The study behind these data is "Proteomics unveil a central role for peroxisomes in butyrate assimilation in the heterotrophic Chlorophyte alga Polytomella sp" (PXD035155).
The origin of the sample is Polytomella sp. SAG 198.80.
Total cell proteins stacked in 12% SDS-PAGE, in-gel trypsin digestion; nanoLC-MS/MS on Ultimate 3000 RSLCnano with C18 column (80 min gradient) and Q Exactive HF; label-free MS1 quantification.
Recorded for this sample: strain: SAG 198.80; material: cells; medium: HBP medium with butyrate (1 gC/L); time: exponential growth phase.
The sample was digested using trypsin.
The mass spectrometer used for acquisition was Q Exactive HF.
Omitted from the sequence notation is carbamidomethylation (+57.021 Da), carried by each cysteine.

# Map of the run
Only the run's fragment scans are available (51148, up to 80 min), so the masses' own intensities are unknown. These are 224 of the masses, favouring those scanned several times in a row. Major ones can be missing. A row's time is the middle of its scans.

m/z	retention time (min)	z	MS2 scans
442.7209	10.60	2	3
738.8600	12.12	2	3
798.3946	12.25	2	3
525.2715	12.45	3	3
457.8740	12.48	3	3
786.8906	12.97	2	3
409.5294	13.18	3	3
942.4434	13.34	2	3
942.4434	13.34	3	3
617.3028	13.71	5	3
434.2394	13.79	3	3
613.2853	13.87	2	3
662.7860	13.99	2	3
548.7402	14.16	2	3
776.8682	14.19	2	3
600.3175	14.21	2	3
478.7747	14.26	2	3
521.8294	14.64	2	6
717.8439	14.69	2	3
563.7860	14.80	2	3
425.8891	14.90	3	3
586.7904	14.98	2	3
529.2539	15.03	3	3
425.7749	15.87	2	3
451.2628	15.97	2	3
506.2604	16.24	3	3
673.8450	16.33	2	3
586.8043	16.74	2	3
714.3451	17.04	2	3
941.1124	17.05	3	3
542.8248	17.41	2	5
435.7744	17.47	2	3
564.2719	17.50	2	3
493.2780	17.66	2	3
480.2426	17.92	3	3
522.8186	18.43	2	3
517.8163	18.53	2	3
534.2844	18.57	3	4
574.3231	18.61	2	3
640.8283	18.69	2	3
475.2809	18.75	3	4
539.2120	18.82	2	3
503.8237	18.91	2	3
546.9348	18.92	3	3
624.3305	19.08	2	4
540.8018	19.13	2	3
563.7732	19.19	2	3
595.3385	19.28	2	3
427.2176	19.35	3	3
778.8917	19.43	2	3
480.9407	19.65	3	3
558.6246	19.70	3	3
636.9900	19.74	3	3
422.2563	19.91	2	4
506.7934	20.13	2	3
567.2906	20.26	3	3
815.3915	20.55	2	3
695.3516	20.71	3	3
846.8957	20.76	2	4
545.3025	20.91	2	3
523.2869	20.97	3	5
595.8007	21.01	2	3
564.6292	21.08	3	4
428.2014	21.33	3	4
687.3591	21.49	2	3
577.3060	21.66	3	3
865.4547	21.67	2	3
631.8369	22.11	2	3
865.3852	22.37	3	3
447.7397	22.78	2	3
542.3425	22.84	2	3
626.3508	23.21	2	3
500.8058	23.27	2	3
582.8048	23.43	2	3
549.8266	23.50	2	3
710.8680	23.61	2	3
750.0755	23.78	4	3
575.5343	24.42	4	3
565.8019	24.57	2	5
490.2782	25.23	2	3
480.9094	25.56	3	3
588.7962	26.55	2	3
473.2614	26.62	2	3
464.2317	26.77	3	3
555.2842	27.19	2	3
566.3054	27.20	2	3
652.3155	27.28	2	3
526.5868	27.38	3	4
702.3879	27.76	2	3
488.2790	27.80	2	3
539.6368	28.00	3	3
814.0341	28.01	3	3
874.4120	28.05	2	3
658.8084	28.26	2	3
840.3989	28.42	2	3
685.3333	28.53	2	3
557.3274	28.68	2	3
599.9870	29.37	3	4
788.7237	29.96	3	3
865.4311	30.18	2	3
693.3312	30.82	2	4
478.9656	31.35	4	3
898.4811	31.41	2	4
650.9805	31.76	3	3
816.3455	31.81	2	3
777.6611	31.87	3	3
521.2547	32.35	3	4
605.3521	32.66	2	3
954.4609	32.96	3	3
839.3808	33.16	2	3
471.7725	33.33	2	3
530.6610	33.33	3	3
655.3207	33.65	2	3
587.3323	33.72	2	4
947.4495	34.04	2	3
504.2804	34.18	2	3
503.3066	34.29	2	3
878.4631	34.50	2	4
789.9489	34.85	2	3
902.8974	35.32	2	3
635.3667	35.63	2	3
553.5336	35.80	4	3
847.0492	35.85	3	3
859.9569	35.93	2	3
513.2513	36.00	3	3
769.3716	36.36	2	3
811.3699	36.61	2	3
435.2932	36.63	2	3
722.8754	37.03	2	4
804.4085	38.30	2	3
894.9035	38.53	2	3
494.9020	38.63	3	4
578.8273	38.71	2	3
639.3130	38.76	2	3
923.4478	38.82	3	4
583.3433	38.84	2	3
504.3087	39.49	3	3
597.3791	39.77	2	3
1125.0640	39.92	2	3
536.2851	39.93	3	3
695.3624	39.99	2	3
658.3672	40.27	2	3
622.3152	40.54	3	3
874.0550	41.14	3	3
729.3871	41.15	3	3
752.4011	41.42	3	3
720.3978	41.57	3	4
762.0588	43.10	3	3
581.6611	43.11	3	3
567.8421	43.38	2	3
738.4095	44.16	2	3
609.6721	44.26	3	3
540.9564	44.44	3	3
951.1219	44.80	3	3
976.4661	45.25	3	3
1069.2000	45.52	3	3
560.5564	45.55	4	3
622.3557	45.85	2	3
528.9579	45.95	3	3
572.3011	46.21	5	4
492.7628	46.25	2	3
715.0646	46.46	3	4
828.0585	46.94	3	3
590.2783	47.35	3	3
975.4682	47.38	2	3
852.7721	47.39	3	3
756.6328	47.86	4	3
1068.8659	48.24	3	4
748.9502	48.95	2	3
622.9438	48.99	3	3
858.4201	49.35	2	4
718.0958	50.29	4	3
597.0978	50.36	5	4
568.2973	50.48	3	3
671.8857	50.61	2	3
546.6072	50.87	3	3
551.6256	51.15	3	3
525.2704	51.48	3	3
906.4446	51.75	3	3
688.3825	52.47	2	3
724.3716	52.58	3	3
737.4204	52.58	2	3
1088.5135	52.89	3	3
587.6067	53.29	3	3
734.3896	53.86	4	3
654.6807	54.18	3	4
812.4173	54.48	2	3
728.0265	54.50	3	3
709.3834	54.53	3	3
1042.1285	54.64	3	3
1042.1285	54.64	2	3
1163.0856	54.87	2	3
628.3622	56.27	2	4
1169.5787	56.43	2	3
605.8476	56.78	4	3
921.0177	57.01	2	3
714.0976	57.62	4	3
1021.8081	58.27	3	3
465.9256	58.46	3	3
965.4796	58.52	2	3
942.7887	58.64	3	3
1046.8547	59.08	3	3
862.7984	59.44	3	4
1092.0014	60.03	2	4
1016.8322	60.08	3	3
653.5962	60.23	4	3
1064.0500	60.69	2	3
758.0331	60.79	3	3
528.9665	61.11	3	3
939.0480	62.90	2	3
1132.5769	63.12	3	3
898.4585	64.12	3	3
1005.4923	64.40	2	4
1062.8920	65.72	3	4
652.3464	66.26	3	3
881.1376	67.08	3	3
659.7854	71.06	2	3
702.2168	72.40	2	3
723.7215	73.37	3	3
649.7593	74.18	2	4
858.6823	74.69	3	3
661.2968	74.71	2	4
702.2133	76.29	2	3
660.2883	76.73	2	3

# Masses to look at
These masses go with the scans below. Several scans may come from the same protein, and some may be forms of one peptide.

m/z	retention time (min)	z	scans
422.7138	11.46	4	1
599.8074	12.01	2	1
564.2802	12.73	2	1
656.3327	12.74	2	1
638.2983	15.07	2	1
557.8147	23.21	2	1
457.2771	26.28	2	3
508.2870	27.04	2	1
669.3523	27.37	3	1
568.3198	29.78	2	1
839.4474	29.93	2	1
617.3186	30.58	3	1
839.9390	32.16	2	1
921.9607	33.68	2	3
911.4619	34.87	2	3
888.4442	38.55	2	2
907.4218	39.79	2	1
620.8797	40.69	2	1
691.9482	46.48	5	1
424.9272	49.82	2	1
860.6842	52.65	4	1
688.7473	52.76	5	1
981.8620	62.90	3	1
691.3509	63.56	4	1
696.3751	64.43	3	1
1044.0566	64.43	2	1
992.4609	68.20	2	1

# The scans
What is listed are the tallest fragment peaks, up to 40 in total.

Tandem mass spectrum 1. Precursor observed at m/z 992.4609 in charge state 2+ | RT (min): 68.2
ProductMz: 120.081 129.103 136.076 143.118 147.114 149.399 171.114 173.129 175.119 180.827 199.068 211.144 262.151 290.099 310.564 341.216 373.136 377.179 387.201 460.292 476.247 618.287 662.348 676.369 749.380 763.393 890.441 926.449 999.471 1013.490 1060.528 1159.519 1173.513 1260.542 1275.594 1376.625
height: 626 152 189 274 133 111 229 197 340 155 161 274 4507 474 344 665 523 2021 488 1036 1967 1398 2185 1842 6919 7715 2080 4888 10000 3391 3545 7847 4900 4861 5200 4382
Proposed sequence: no reliable match

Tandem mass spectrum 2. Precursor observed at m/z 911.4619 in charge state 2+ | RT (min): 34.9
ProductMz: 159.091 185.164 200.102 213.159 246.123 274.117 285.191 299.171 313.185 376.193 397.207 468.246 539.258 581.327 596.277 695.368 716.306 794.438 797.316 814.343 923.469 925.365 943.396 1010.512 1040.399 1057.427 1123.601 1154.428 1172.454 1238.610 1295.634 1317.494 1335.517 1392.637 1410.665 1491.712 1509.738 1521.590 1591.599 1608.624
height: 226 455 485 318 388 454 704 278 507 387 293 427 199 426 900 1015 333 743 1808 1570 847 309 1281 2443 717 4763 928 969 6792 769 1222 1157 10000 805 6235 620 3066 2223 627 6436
Proposed sequence: AGAIVN(+0.98)GDISEVNLASYK, high, 99%
Protein: Peroxiredoxin (PPAR00522_LOCUS22015, A0A7S0YR55, Polytomella parva)
Explained peaks: 397.207 = y(3), 468.246 = y(4), 581.327 = y(5), 695.368 = y(6), 794.438 = y(7), 1010.512 = y(9), 1123.601 = y(10), 1238.610 = y(11), 1295.634 = y(12), 1410.665 = y(13), 1509.738 = y(14), 200.102 = b(3), 313.185 = b(4), 1491.712 = y(14)-H2O, 285.191 = a(4), 299.171 = int(NLA)

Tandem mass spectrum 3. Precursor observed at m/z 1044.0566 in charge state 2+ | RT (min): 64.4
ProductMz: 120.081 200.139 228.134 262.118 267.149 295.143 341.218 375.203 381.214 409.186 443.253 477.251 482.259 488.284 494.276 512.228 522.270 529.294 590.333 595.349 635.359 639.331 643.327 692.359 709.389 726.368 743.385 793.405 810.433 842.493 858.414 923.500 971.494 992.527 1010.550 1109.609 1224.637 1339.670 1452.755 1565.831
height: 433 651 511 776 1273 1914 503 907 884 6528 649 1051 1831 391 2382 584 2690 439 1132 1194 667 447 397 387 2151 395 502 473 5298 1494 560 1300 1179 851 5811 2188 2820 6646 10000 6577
Proposed sequence: FFNIILDDVSITNLTFSK, high, 99%
Protein: Prohibitin (PPAR00522_LOCUS22143, A0A7S0VRM3, Polytomella parva)
Explained peaks: 381.214 = y(3), 482.259 = y(4), 595.349 = y(5), 709.389 = y(6), 810.433 = y(7), 1010.550 = y(9), 1109.609 = y(10), 1224.637 = y(11), 1339.670 = y(12), 1452.755 = y(13), 1565.831 = y(14), 295.143 = b(2), 409.186 = b(3), 522.270 = b(4), 635.359 = b(5), 692.359 = y(6)-NH3, 793.405 = y(7)-NH3, 267.149 = a(2), 494.276 = a(4), 200.139 = int(NI-CO), 228.134 = int(NI), 262.118 = int(FN), 341.218 = int(NII), 375.203 = int(FNI), 488.284 = int(FNII), 120.081 = immonium F

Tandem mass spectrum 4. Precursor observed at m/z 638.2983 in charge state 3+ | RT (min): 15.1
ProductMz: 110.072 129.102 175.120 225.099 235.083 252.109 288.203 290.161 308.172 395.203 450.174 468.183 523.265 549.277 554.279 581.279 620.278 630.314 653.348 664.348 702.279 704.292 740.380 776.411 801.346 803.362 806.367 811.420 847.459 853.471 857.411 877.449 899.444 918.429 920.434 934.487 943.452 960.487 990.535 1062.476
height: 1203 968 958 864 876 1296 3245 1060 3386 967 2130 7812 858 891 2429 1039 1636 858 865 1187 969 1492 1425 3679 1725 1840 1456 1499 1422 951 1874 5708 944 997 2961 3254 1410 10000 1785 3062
Proposed sequence: unidentified

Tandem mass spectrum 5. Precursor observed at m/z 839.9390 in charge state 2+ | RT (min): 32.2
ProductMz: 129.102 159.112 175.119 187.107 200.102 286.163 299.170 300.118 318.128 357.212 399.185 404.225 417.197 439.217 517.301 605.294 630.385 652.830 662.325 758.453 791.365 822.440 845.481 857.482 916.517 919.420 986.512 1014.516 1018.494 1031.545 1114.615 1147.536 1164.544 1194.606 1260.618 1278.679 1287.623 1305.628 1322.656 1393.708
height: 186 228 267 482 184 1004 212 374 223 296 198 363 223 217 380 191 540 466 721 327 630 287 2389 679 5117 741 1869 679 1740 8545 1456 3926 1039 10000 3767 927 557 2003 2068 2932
Proposed sequence: SVVAQYN(+0.98)ASQLLTQR, high, 99%
Protein: Prohibitin (PPAR00522_LOCUS22143, A0A7S0VRM3, Polytomella parva)
Explained peaks: 175.119 = y(1), 404.225 = y(3), 517.301 = y(4), 630.385 = y(5), 758.453 = y(6), 845.481 = y(7), 916.517 = y(8), 1031.545 = y(9), 1194.606 = y(10), 1322.656 = y(11), 1393.708 = y(12), 187.107 = b(2), 357.212 = b(4), 1014.516 = y(9)-NH3, 1305.628 = y(11)-NH3, 652.830 = y(11)-H2O++, 159.112 = a(2), 200.102 = int(AQ), 299.170 = int(VAQ)

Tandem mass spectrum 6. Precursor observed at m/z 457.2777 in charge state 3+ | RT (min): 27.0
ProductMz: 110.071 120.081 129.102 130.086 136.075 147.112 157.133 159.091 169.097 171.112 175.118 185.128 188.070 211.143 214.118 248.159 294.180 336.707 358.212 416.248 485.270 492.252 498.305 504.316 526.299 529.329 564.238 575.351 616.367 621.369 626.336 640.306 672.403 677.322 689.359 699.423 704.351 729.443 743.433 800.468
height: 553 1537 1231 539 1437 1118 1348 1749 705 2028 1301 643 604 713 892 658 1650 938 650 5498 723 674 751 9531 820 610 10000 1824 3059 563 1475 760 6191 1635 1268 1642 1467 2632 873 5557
Proposed sequence: (+42.01)-SKAKIGAPAPLFK, fairly high, 85%; or SK(+42.01)AKIGAPAPLFK, very low, 10%; or SKAK(+42.01)IGAPAPLFK, very low, 5%
Protein: Peroxiredoxin (PPAR00522_LOCUS22015, A0A7S0YR55, Polytomella parva)
Explained peaks under the best match: 147.112 = y(1), 294.180 = y(2), 504.316 = y(4), 575.351 = y(5), 672.403 = y(6), 336.707 = y(6)++, 743.433 = y(7), 800.468 = y(8), 129.102 = y(1)-H2O, 130.086 = y(1)-NH3, 358.212 = int(PLF), 526.299 = int(PAPLF), 120.081 = immonium F

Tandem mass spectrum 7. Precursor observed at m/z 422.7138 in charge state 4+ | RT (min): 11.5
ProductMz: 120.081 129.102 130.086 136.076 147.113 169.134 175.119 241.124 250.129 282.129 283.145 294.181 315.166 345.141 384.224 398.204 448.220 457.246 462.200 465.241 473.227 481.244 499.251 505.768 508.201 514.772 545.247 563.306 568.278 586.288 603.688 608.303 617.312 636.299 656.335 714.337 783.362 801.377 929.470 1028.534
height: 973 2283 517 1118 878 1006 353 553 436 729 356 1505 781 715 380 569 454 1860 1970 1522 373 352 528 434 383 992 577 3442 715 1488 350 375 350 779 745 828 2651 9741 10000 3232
Proposed sequence: TM(+15.99)KADPVKSQEYFK, high, 99%
Protein: Peroxiredoxin (PPAR00522_LOCUS22015, A0A7S0YR55, Polytomella parva)
Explained peaks: 147.113 = y(1), 294.181 = y(2), 457.246 = y(3), 586.288 = y(4), 714.337 = y(5), 801.377 = y(6), 929.470 = y(7), 465.241 = y(7)++, 1028.534 = y(8), 514.772 = y(8)++, 563.306 = y(9)++, 656.335 = y(11)++, 448.220 = b(4), 282.129 = b(5)++, 129.102 = y(1)-H2O, 130.086 = y(1)-NH3, 568.278 = y(4)-H2O, 783.362 = y(6)-H2O, 505.768 = y(8)-H2O++, 384.224 = b(4)-CH4SO, 499.251 = b(5)-CH4SO, 545.247 = b(5)-H2O, 315.166 = int(KAD), 345.141 = int(SQE), 462.200 = int(M(+15.99)KAD), 508.201 = int(SQEY), 120.081 = immonium F, 136.076 = immonium Y

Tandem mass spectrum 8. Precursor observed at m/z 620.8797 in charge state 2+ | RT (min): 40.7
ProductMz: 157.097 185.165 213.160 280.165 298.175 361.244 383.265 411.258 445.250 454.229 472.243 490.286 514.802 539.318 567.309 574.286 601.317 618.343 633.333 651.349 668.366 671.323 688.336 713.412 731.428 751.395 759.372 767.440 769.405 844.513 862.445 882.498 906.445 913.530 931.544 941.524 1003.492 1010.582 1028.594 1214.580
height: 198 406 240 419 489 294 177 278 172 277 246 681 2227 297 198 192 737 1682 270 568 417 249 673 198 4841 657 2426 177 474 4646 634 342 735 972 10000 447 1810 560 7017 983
Proposed sequence: VLPSIIQETLK, high, 99%
Protein: Prohibitin (PPAR00522_LOCUS22143, A0A7S0VRM3, Polytomella parva)
Explained peaks: 361.244 = y(3), 490.286 = y(4), 618.343 = y(5), 731.428 = y(6), 844.513 = y(7), 931.544 = y(8), 1028.594 = y(9), 514.802 = y(9)++, 213.160 = b(2), 601.317 = y(5)-NH3, 713.412 = y(6)-H2O, 913.530 = y(8)-H2O, 1010.582 = y(9)-H2O, 185.165 = a(2), 280.165 = int(LPS-H2O), 298.175 = int(LPS), 411.258 = int(LPSI), 472.243 = int(IQET), 539.318 = int(PSIIQ)

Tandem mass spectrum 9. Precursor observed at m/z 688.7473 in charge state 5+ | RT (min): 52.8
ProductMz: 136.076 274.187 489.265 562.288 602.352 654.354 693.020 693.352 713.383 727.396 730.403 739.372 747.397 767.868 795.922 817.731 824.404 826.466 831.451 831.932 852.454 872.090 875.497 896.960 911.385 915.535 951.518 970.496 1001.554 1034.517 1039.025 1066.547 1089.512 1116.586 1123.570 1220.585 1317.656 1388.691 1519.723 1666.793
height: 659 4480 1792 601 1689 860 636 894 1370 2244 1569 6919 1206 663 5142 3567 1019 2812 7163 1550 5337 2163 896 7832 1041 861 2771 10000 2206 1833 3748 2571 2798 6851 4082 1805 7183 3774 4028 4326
Proposed sequence: LAGIKDEVYSEGTHFMAPWFERPIIYDVR, fairly high, 90%
Protein: Prohibitin (PPAR00522_LOCUS22143, A0A7S0VRM3, Polytomella parva)
Explained peaks: 274.187 = y(2), 875.497 = y(7), 654.354 = y(10)++, 747.397 = y(11)++, 795.922 = y(12)++, 896.960 = y(14)++, 970.496 = y(15)++, 1039.025 = y(16)++, 693.020 = y(16)+++, 817.731 = y(20)+++, 872.090 = y(21)+++, 727.396 = b(7), 826.466 = b(8), 824.404 = b(15)++, 136.076 = immonium Y, 693.352 = y(16)+++ isotope

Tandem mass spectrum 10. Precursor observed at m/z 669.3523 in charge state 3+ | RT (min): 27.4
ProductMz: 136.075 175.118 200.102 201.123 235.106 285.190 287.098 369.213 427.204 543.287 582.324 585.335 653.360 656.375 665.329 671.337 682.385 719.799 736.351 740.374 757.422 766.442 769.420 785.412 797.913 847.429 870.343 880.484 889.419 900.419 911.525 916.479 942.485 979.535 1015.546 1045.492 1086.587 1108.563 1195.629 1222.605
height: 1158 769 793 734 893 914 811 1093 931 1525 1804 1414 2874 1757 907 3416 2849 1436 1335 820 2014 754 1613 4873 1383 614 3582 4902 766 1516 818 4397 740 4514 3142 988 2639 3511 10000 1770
Proposed sequence: AGAIVNGDISEVNLASYKGK, fairly high, 90%
Protein: Peroxiredoxin (PPAR00522_LOCUS22015, A0A7S0YR55, Polytomella parva)
Explained peaks: 582.324 = y(5), 653.360 = y(6), 766.442 = y(7), 880.484 = y(8), 1195.629 = y(11), 200.102 = b(3), 1108.563 = b(12)-H2O, 1222.605 = b(13)-H2O, 287.098 = int(NGD), 136.075 = immonium Y

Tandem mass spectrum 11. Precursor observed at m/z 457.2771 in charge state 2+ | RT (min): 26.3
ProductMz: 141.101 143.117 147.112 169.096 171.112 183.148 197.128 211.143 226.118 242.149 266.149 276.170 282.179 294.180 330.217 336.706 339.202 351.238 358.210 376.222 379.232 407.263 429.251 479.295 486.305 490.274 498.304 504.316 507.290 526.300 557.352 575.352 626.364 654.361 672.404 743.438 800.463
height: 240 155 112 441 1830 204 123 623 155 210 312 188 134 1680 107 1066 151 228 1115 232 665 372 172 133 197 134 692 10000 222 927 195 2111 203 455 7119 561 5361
Compared with scan 6, this peptide measures about 456.27 Da lighter. Recurring here: that scan's y(1), y(2), y(4), y(5), y(6), y(6)++, y(7) and y(8).
Proposed sequence: IGAPAPLFK, high, 99%
Protein: Peroxiredoxin (PPAR00522_LOCUS22015, A0A7S0YR55, Polytomella parva)
Explained peaks: 147.112 = y(1), 294.180 = y(2), 407.263 = y(3), 504.316 = y(4), 575.352 = y(5), 672.404 = y(6), 336.706 = y(6)++, 743.438 = y(7), 800.463 = y(8), 171.112 = b(2), 242.149 = b(3), 339.202 = b(4), 507.290 = b(6), 276.170 = y(2)-H2O, 486.305 = y(4)-H2O, 143.117 = a(2), 479.295 = a(6), 141.101 = int(AP-CO), 169.096 = int(AP), 183.148 = int(PL-CO), 211.143 = int(PL), 226.118 = int(GAP), 266.149 = int(PAP), 282.179 = int(APL), 358.210 = int(PLF), 379.232 = int(PAPL), 526.300 = int(PAPLF)

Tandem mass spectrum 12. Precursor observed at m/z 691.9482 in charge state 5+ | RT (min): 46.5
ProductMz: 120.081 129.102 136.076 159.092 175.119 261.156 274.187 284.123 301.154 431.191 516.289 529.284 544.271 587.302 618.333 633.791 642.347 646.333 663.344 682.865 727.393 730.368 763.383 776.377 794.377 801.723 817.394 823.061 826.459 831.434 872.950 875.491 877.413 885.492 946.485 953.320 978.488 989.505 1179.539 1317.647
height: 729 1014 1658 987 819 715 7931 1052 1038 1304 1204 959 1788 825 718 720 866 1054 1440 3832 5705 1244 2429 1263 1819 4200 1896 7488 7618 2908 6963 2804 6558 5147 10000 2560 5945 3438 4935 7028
Compared with scan 9, this peptide measures about 16.00 Da heavier. The peaks in common include scan 9's b(7), b(8), y(2) and y(7). Shifted by that mass, divided by the ion's charge: that scan's y(15)++ to 978.488, y(20)+++ to 823.061, y(21)+++ to 877.413.
Proposed sequence: LAGIKDEVYSEGTHFM(+15.99)APWFERPIIYDVR, fairly high, 90%
Protein: Prohibitin (PPAR00522_LOCUS22143, A0A7S0VRM3, Polytomella parva)
Explained peaks: 175.119 = y(1), 274.187 = y(2), 875.491 = y(7), 831.434 = y(13)++, 978.488 = y(15)++, 823.061 = y(20)+++, 877.413 = y(21)+++, 727.393 = b(7), 826.459 = b(8), 946.485 = y(15)-CH4SO++, 120.081 = immonium F, 136.076 = immonium Y, 159.092 = immonium W

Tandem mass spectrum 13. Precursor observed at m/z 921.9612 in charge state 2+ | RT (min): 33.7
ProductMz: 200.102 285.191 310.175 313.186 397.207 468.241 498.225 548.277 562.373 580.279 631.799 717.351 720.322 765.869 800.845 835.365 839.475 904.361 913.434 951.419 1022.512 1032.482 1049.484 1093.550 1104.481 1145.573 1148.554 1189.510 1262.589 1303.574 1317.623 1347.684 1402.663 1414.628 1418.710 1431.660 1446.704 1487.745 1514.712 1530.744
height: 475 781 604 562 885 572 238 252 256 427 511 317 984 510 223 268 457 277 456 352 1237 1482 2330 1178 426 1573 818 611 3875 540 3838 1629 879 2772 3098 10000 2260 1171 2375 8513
Against scan 2, this peptide measures about 21.00 Da heavier. Shared peaks include that scan's b(3), b(4), y(3) and y(4). Moved by the same mass: scan 2's y(13) to 1431.660, y(14) to 1530.744.
Proposed sequence: AGAIVNGDISEVNLASYK + a sodium ion in place of a proton (+21.982 Da) (site open), fairly high, 90%
Protein: Peroxiredoxin (PPAR00522_LOCUS22015, A0A7S0YR55, Polytomella parva)
Explained peaks: 310.175 = y(2), 397.207 = y(3), 468.241 = y(4), 1032.482 = y(9), 1145.573 = y(10), 1317.623 = y(12), 1431.660 = y(13), 1530.744 = y(14), 765.869 = y(14)++, 200.102 = b(3), 313.186 = b(4), 1049.484 = b(11), 1148.554 = b(12), 1262.589 = b(13), 1446.704 = b(15), 1414.628 = y(13)-NH3, 285.191 = a(4), 1418.710 = a(15), 913.434 = parent-NH3++

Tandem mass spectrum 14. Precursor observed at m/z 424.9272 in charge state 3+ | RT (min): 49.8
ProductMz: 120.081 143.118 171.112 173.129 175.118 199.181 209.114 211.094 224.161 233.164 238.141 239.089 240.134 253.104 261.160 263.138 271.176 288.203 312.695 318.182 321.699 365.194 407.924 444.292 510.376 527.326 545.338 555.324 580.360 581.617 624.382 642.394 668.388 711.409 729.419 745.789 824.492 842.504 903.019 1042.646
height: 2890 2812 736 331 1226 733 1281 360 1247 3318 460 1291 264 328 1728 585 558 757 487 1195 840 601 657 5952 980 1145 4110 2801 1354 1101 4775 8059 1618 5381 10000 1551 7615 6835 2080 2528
Proposed sequence: GLFIISPTGVLR, high, 99%
Protein: Peroxiredoxin (PPAR00522_LOCUS22015, A0A7S0YR55, Polytomella parva)
Explained peaks: 175.118 = y(1), 288.203 = y(2), 444.292 = y(4), 545.338 = y(5), 642.394 = y(6), 321.699 = y(6)++, 729.419 = y(7), 842.504 = y(8), 171.112 = b(2), 318.182 = b(3), 271.176 = y(2)-NH3, 527.326 = y(5)-H2O, 624.382 = y(6)-H2O, 312.695 = y(6)-H2O++, 711.409 = y(7)-H2O, 824.492 = y(8)-H2O, 143.118 = a(2), 233.164 = int(LF-CO), 261.160 = int(LF), 120.081 = immonium F

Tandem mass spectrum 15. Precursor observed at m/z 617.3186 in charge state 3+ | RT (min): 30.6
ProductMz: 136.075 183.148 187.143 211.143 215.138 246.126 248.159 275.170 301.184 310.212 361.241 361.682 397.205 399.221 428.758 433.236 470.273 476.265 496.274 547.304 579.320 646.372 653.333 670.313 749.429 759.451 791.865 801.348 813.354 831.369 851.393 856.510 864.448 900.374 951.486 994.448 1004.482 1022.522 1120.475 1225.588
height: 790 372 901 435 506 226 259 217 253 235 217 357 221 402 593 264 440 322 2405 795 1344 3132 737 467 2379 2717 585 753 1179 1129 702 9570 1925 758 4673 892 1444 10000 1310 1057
Proposed sequence: NKGGLGGCSYPLVADITK, high, 99%
Protein: Peroxiredoxin (PPAR00522_LOCUS22015, A0A7S0YR55, Polytomella parva)
Explained peaks: 248.159 = y(2), 361.241 = y(3), 476.265 = y(4), 547.304 = y(5), 646.372 = y(6), 759.451 = y(7), 856.510 = y(8), 428.758 = y(8)++, 470.273 = b(5), 831.369 = b(9), 994.448 = b(10), 653.333 = y(12)-H2O++, 813.354 = b(9)-H2O, 310.212 = int(PLV), 399.221 = int(LVAD), 496.274 = int(PLVAD), 136.075 = immonium Y

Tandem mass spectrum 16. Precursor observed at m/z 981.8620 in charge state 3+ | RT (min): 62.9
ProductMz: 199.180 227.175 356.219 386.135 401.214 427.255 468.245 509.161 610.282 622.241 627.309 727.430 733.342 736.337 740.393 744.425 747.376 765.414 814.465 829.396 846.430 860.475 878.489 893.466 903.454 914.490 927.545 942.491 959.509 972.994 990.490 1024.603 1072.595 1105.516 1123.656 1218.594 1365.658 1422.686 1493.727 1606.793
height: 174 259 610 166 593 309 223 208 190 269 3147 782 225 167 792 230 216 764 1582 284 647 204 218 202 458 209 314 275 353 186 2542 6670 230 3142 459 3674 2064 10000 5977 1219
Proposed sequence: VYLDAGNLLLNVNEYEVPISPVEAAIK, fairly high, 90%
Protein: Prohibitin (PPAR00522_LOCUS22143, A0A7S0VRM3, Polytomella parva)
Explained peaks: 727.430 = y(7), 814.465 = y(8), 927.545 = y(9), 1024.603 = y(10), 1123.656 = y(11), 733.342 = b(7), 846.430 = b(8), 959.509 = b(9), 1072.595 = b(10), 829.396 = b(8)-NH3, 942.491 = b(9)-NH3, 468.245 = int(PVEAA)

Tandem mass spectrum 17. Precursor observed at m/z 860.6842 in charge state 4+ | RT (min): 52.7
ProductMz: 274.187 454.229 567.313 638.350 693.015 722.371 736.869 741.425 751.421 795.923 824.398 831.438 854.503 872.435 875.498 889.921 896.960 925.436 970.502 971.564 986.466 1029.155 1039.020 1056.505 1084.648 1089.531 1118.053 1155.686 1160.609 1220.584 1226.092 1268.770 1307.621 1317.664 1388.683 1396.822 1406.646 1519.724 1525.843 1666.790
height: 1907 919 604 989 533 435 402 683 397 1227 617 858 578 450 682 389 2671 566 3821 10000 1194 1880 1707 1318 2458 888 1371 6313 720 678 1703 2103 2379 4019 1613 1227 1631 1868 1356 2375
The same neutral mass as scan 9, in a different charge state and at about the same time. Recurring here: scan 9's b(15)++, y(2), y(7), y(12)++, y(14)++, y(15)++, y(16)++ and y(16)+++.
Proposed sequence: LAGIKDEVYSEGTHFMAPWFERPIIYDVR, fairly high, 90%
Protein: Prohibitin (PPAR00522_LOCUS22143, A0A7S0VRM3, Polytomella parva)
Explained peaks: 274.187 = y(2), 875.498 = y(7), 795.923 = y(12)++, 831.438 = y(13)++, 896.960 = y(14)++, 970.502 = y(15)++, 1039.020 = y(16)++, 693.015 = y(16)+++, 1089.531 = y(17)++, 1118.053 = y(18)++, 1226.092 = y(20)++, 1307.621 = y(21)++, 986.466 = y(24)+++, 1029.155 = y(25)+++, 824.398 = b(15)++, 889.921 = b(16)++, 925.436 = b(17)++

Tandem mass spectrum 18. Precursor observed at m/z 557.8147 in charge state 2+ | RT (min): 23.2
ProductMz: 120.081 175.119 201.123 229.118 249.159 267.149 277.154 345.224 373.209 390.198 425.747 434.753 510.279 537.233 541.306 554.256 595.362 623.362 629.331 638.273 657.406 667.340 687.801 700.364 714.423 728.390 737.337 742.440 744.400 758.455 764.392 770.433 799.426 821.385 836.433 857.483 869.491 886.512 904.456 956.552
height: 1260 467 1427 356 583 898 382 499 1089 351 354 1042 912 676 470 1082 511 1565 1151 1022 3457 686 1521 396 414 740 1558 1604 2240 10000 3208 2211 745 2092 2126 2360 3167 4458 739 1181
Proposed sequence: DLQTVNVGLR, high, 99%
Protein: Prohibitin (PPAR00522_LOCUS22143, A0A7S0VRM3, Polytomella parva)
Explained peaks: 175.119 = y(1), 345.224 = y(3), 657.406 = y(6), 758.455 = y(7), 886.512 = y(8), 229.118 = b(2), 541.306 = y(5)-NH3, 869.491 = y(8)-NH3, 434.753 = y(8)-H2O++, 201.123 = a(2)

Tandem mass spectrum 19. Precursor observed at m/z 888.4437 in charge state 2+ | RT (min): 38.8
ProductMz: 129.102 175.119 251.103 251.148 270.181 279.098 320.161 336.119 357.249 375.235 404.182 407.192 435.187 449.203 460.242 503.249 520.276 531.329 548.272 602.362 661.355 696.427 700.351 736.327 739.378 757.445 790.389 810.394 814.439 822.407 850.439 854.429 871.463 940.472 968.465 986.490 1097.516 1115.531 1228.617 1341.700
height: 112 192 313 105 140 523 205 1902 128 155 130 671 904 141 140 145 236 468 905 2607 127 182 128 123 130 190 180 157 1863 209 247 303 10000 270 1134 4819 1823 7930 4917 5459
Proposed sequence: DYGVLIEDGPDAGVSLR, high, 99%
Protein: Peroxiredoxin (PPAR00522_LOCUS22015, A0A7S0YR55, Polytomella parva)
Explained peaks: 175.119 = y(1), 375.235 = y(3), 531.329 = y(5), 602.362 = y(6), 814.439 = y(8), 871.463 = y(9), 986.490 = y(10), 1115.531 = y(11), 1228.617 = y(12), 1341.700 = y(13), 279.098 = b(2), 336.119 = b(3), 435.187 = b(4), 548.272 = b(5), 661.355 = b(6), 854.429 = y(9)-NH3, 1097.516 = y(11)-H2O, 251.103 = a(2), 407.192 = a(4), 520.276 = a(5), 270.181 = int(GVL), 320.161 = int(YGV)

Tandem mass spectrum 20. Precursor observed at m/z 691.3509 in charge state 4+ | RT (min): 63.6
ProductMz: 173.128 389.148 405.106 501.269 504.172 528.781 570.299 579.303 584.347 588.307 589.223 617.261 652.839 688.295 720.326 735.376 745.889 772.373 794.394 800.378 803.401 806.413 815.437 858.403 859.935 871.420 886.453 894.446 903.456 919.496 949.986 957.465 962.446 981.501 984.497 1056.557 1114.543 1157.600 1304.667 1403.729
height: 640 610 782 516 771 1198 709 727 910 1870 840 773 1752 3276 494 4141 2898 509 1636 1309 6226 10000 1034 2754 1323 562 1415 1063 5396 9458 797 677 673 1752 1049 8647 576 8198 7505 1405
Proposed sequence: ALDCEVIGVSIDSVFTHLAFSQTPR, high, 99%
Protein: Peroxiredoxin (PPAR00522_LOCUS22015, A0A7S0YR55, Polytomella parva)
Explained peaks: 501.269 = y(4), 588.307 = y(5), 735.376 = y(6), 806.413 = y(7), 919.496 = y(8), 1056.557 = y(9), 528.781 = y(9)++, 579.303 = y(10)++, 1304.667 = y(11), 652.839 = y(11)++, 1403.729 = y(12), 745.889 = y(13)++, 803.401 = y(14)++, 859.935 = y(15)++, 903.456 = y(16)++, 981.501 = y(18)++, 589.223 = b(5), 688.295 = b(6), 858.403 = b(8), 957.465 = b(9), 570.299 = y(5)-H2O, 794.394 = y(14)-H2O++, 894.446 = y(16)-H2O++, 389.148 = int(LDC), 405.106 = int(DCE), 504.172 = int(DCEV)

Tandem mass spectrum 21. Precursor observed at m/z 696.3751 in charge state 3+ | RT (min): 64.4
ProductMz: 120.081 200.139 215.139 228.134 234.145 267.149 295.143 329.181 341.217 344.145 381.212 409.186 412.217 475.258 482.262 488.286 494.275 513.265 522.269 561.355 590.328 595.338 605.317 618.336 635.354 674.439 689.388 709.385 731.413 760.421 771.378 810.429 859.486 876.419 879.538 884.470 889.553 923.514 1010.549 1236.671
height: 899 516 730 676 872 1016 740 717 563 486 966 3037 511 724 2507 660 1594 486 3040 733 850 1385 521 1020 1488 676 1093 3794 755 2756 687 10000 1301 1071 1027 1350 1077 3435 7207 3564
The same neutral mass as scan 3, in a different charge state and at about the same time. The peaks in common include that scan's b(4), b(5), y(3), y(4), y(5), y(6), y(7) and y(9).
Proposed sequence: FFNIILDDVSITNLTFSK, high, 99%
Protein: Prohibitin (PPAR00522_LOCUS22143, A0A7S0VRM3, Polytomella parva)
Explained peaks: 234.145 = y(2), 381.212 = y(3), 482.262 = y(4), 595.338 = y(5), 709.385 = y(6), 810.429 = y(7), 923.514 = y(8), 1010.549 = y(9), 295.143 = b(2), 409.186 = b(3), 522.269 = b(4), 635.354 = b(5), 731.413 = b(6)-NH3, 267.149 = a(2), 494.275 = a(4), 200.139 = int(NI-CO), 215.139 = int(IT), 228.134 = int(NI), 329.181 = int(ITN), 341.217 = int(NII), 344.145 = int(LDD), 488.286 = int(FNII), 120.081 = immonium F

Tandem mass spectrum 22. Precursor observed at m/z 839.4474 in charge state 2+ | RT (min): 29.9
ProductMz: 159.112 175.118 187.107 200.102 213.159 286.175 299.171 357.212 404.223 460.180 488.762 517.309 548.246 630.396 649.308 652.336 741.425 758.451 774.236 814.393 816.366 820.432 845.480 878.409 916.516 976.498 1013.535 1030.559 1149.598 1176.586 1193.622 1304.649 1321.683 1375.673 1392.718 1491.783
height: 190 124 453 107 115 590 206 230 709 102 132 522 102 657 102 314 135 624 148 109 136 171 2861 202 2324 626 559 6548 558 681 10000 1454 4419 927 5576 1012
Relative to scan 5, this peptide measures about 0.98 Da lighter. Shared peaks include that scan's b(4), y(1), y(3), y(4), y(5), y(6), y(7) and y(8). Moved by the same mass: that scan's y(9) to 1030.559, y(10) to 1193.622, y(11) to 1321.683, y(12) to 1392.718.
Proposed sequence: SVVAQYNASQLLTQR, high, 99%
Protein: Prohibitin (PPAR00522_LOCUS22143, A0A7S0VRM3, Polytomella parva)
Explained peaks: 175.118 = y(1), 404.223 = y(3), 517.309 = y(4), 630.396 = y(5), 758.451 = y(6), 845.480 = y(7), 916.516 = y(8), 1030.559 = y(9), 1193.622 = y(10), 1321.683 = y(11), 1392.718 = y(12), 1491.783 = y(13), 187.107 = b(2), 286.175 = b(3), 357.212 = b(4), 741.425 = y(6)-NH3, 1013.535 = y(9)-NH3, 1176.586 = y(10)-NH3, 1304.649 = y(11)-NH3, 652.336 = y(11)-H2O++, 159.112 = a(2), 200.102 = int(AQ), 299.171 = int(VAQ)

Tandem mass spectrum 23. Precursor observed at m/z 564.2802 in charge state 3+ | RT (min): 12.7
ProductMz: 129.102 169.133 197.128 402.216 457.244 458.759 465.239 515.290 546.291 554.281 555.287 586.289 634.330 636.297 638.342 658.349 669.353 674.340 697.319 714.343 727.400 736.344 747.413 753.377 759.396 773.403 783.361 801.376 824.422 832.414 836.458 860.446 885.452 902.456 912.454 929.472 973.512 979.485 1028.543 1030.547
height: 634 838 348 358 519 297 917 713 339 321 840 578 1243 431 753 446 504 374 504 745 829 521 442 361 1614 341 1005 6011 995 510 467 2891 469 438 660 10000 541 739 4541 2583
Proposed sequence: TM(+15.99)KADPVKSQEYFK picked at isotope +3, fairly high, 85%
Protein: Peroxiredoxin (PPAR00522_LOCUS22015, A0A7S0YR55, Polytomella parva)
Explained peaks: 457.244 = y(3), 586.289 = y(4), 714.343 = y(5), 801.376 = y(6), 929.472 = y(7), 465.239 = y(7)++, 1028.543 = y(8), 129.102 = y(1)-H2O, 697.319 = y(5)-NH3, 783.361 = y(6)-H2O, 912.454 = y(7)-NH3, 169.133 = int(PV-CO), 197.128 = int(PV), 669.353 = int(PVKSQE)

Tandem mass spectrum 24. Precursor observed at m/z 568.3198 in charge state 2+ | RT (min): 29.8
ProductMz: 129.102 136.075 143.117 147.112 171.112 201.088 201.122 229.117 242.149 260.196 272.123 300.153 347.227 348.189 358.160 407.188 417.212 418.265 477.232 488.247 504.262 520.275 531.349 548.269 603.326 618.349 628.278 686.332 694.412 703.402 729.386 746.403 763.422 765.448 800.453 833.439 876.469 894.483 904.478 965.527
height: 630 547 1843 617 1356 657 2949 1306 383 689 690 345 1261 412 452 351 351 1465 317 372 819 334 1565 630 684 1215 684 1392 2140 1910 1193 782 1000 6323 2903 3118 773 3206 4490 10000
Proposed sequence: AVAEAYLASLK, high, 99%
Protein: Uncharacterized protein (PPAR00522_LOCUS8951, A0A7S0UYQ6, Polytomella parva)
Explained peaks: 147.112 = y(1), 260.196 = y(2), 347.227 = y(3), 418.265 = y(4), 531.349 = y(5), 694.412 = y(6), 765.448 = y(7), 894.483 = y(8), 965.527 = y(9), 171.112 = b(2), 242.149 = b(3), 129.102 = y(1)-H2O, 143.117 = a(2), 201.088 = int(AE), 201.122 = int(SL), 272.123 = int(AEA), 300.153 = int(VAE), 348.189 = int(AYL), 477.232 = int(EAYL), 136.075 = immonium Y

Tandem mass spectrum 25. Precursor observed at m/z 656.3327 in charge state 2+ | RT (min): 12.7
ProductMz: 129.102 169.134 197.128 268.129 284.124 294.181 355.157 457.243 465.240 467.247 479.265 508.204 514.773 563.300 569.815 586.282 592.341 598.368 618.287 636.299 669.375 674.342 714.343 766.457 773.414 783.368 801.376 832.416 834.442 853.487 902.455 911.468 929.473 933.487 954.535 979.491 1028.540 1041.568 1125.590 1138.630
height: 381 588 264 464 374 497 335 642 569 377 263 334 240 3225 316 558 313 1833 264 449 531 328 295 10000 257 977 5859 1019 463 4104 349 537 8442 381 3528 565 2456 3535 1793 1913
Against scan 7, this peptide measures about 376.18 Da lighter. Shared peaks include that scan's y(4), y(5), y(6), y(7), y(7)++, y(8), y(8)++ and y(9)++.
Proposed sequence: ADPVKSQEYFK, high, 99%
Protein: Peroxiredoxin (PPAR00522_LOCUS22015, A0A7S0YR55, Polytomella parva)
Explained peaks: 294.181 = y(2), 457.243 = y(3), 586.282 = y(4), 714.343 = y(5), 801.376 = y(6), 929.473 = y(7), 465.240 = y(7)++, 1028.540 = y(8), 514.773 = y(8)++, 1125.590 = y(9), 563.300 = y(9)++, 284.124 = b(3), 129.102 = y(1)-H2O, 783.368 = y(6)-H2O, 911.468 = y(7)-H2O, 169.134 = int(PV-CO), 197.128 = int(PV), 508.204 = int(SQEY)
Further peaks fit a co-eluting peptide: ATPSTSPAPAIAAR (2+, m/z 655.86): 598.368 = y(6), 766.457 = y(8), 853.487 = y(9), 954.535 = y(10), 1041.568 = y(11)

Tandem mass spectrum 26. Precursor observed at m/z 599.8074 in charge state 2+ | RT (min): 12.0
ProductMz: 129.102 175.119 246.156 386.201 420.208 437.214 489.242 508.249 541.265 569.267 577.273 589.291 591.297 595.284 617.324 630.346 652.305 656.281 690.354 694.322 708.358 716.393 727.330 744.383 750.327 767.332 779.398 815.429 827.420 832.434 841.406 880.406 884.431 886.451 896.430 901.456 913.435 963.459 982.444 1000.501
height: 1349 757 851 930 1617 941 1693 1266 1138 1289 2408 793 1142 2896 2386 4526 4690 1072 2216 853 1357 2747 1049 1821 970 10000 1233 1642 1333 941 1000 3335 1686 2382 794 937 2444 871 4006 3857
Proposed sequence: TPNAANPITDGK, medium, 75%
Explained peaks: 420.208 = y(4), 630.346 = y(6), 744.383 = y(7), 815.429 = y(8), 886.451 = y(9), 1000.501 = y(10), 569.267 = b(6), 779.398 = b(8), 129.102 = y(1)-H2O, 437.214 = b(5)-H2O, 591.297 = parent-NH3++

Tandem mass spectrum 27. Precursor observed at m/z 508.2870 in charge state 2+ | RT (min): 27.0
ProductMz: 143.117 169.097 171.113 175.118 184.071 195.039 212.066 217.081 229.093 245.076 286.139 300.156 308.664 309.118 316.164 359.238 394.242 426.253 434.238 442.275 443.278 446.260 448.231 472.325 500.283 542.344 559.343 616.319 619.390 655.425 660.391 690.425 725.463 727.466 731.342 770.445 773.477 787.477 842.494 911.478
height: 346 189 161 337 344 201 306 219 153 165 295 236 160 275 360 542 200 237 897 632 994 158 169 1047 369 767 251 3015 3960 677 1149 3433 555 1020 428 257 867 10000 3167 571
Proposed sequence: NNPAFIALR, high, 99%
Protein: Prohibitin (PPAR00522_LOCUS22143, A0A7S0VRM3, Polytomella parva)
Explained peaks: 175.118 = y(1), 359.238 = y(3), 472.325 = y(4), 619.390 = y(5), 690.425 = y(6), 787.477 = y(7), 394.242 = y(7)++, 229.093 = b(2), 770.445 = y(7)-NH3, 212.066 = b(2)-NH3, 309.118 = b(3)-NH3, 169.097 = int(PA), 316.164 = int(PAF), 500.283 = int(PAFIA)

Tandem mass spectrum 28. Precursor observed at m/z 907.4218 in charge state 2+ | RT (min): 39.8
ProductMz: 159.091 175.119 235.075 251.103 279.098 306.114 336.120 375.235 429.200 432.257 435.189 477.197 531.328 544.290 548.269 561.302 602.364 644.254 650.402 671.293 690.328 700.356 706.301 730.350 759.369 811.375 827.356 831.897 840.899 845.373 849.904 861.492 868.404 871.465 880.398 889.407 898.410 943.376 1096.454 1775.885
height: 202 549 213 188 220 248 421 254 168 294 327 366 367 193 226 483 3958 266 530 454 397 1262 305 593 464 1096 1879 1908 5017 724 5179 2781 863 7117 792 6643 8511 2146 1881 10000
Compared with scan 19, this peptide measures about 37.96 Da heavier. The peaks in common include scan 19's b(3), b(4), b(5), y(1), y(3), y(5), y(6) and y(9).
Proposed sequence: DYGVLIEDGPDAGVSLR plus a potassium ion in place of a proton (+37.956 Da), site not determined, fairly high, 90%
Protein: Peroxiredoxin (PPAR00522_LOCUS22015, A0A7S0YR55, Polytomella parva)
Explained peaks: 175.119 = y(1), 375.235 = y(3), 531.328 = y(5), 602.364 = y(6), 871.465 = y(9), 690.328 = y(13)++, 849.904 = y(16)++, 279.098 = b(2), 336.120 = b(3), 435.189 = b(4), 548.269 = b(5), 943.376 = b(8), 700.356 = y(7)-NH3, 759.369 = y(15)-H2O++, 840.899 = y(16)-H2O++, 251.103 = a(2), 898.410 = parent-H2O++

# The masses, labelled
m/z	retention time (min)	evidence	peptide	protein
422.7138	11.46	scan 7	TM(+15.99)KADPVKSQEYFK	Peroxiredoxin (A0A7S0YR55)
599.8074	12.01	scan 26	TPNAANPITDGK (uncertain)	-
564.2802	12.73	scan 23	TM(+15.99)KADPVKSQEYFK picked at isotope +3	Peroxiredoxin (A0A7S0YR55)
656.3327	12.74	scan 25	ADPVKSQEYFK	Peroxiredoxin (A0A7S0YR55)
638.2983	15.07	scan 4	not assigned	-
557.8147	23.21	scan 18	DLQTVNVGLR	Prohibitin (A0A7S0VRM3)
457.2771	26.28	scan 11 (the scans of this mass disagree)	IGAPAPLFK	Peroxiredoxin (A0A7S0YR55)
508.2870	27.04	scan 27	NNPAFIALR	Prohibitin (A0A7S0VRM3)
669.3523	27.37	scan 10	AGAIVNGDISEVNLASYKGK	Peroxiredoxin (A0A7S0YR55)
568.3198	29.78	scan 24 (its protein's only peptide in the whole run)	AVAEAYLASLK	Uncharacterized protein (A0A7S0UYQ6) (rests on one peptide)
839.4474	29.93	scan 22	SVVAQYNASQLLTQR	Prohibitin (A0A7S0VRM3)
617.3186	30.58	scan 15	NKGGLGGCSYPLVADITK	Peroxiredoxin (A0A7S0YR55)
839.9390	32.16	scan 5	SVVAQYN(+0.98)ASQLLTQR	Prohibitin (A0A7S0VRM3)
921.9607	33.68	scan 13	AGAIVNGDISEVNLASYK, carrying a sodium ion in place of a proton (+21.982 Da) at an undetermined site	Peroxiredoxin (A0A7S0YR55)
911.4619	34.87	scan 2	AGAIVN(+0.98)GDISEVNLASYK	Peroxiredoxin (A0A7S0YR55)
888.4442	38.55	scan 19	DYGVLIEDGPDAGVSLR	Peroxiredoxin (A0A7S0YR55)
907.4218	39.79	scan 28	DYGVLIEDGPDAGVSLR + a potassium ion in place of a proton (+37.956 Da) (site open)	Peroxiredoxin (A0A7S0YR55)
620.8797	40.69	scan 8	VLPSIIQETLK	Prohibitin (A0A7S0VRM3)
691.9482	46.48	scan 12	LAGIKDEVYSEGTHFM(+15.99)APWFERPIIYDVR	Prohibitin (A0A7S0VRM3)
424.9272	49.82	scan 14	GLFIISPTGVLR	Peroxiredoxin (A0A7S0YR55)
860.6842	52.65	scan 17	LAGIKDEVYSEGTHFMAPWFERPIIYDVR	Prohibitin (A0A7S0VRM3)
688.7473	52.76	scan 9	LAGIKDEVYSEGTHFMAPWFERPIIYDVR	Prohibitin (A0A7S0VRM3)
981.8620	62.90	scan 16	VYLDAGNLLLNVNEYEVPISPVEAAIK	Prohibitin (A0A7S0VRM3)
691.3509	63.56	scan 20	ALDCEVIGVSIDSVFTHLAFSQTPR	Peroxiredoxin (A0A7S0YR55)
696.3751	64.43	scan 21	FFNIILDDVSITNLTFSK	Prohibitin (A0A7S0VRM3)
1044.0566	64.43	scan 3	FFNIILDDVSITNLTFSK	Prohibitin (A0A7S0VRM3)
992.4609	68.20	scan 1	not assigned	-

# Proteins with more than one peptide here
- Scans 2, 6, 7, 10, 11, 13, 14, 15, 19, 20, 23, 25 and 28: 10 peptides of Peroxiredoxin (PPAR00522_LOCUS22015, A0A7S0YR55, Polytomella parva). These scans cover residues 2-34, 65-107, 112-140 and 183-196 of its 199 residues.
- Scans 3, 5, 8, 9, 12, 16, 17, 18, 21, 22 and 27: 7 peptides of Prohibitin (PPAR00522_LOCUS22143, A0A7S0VRM3, Polytomella parva). These scans cover residues 64-92, 106-115, 140-165, 182-199, 252-260 and 279-305 of its 307 residues.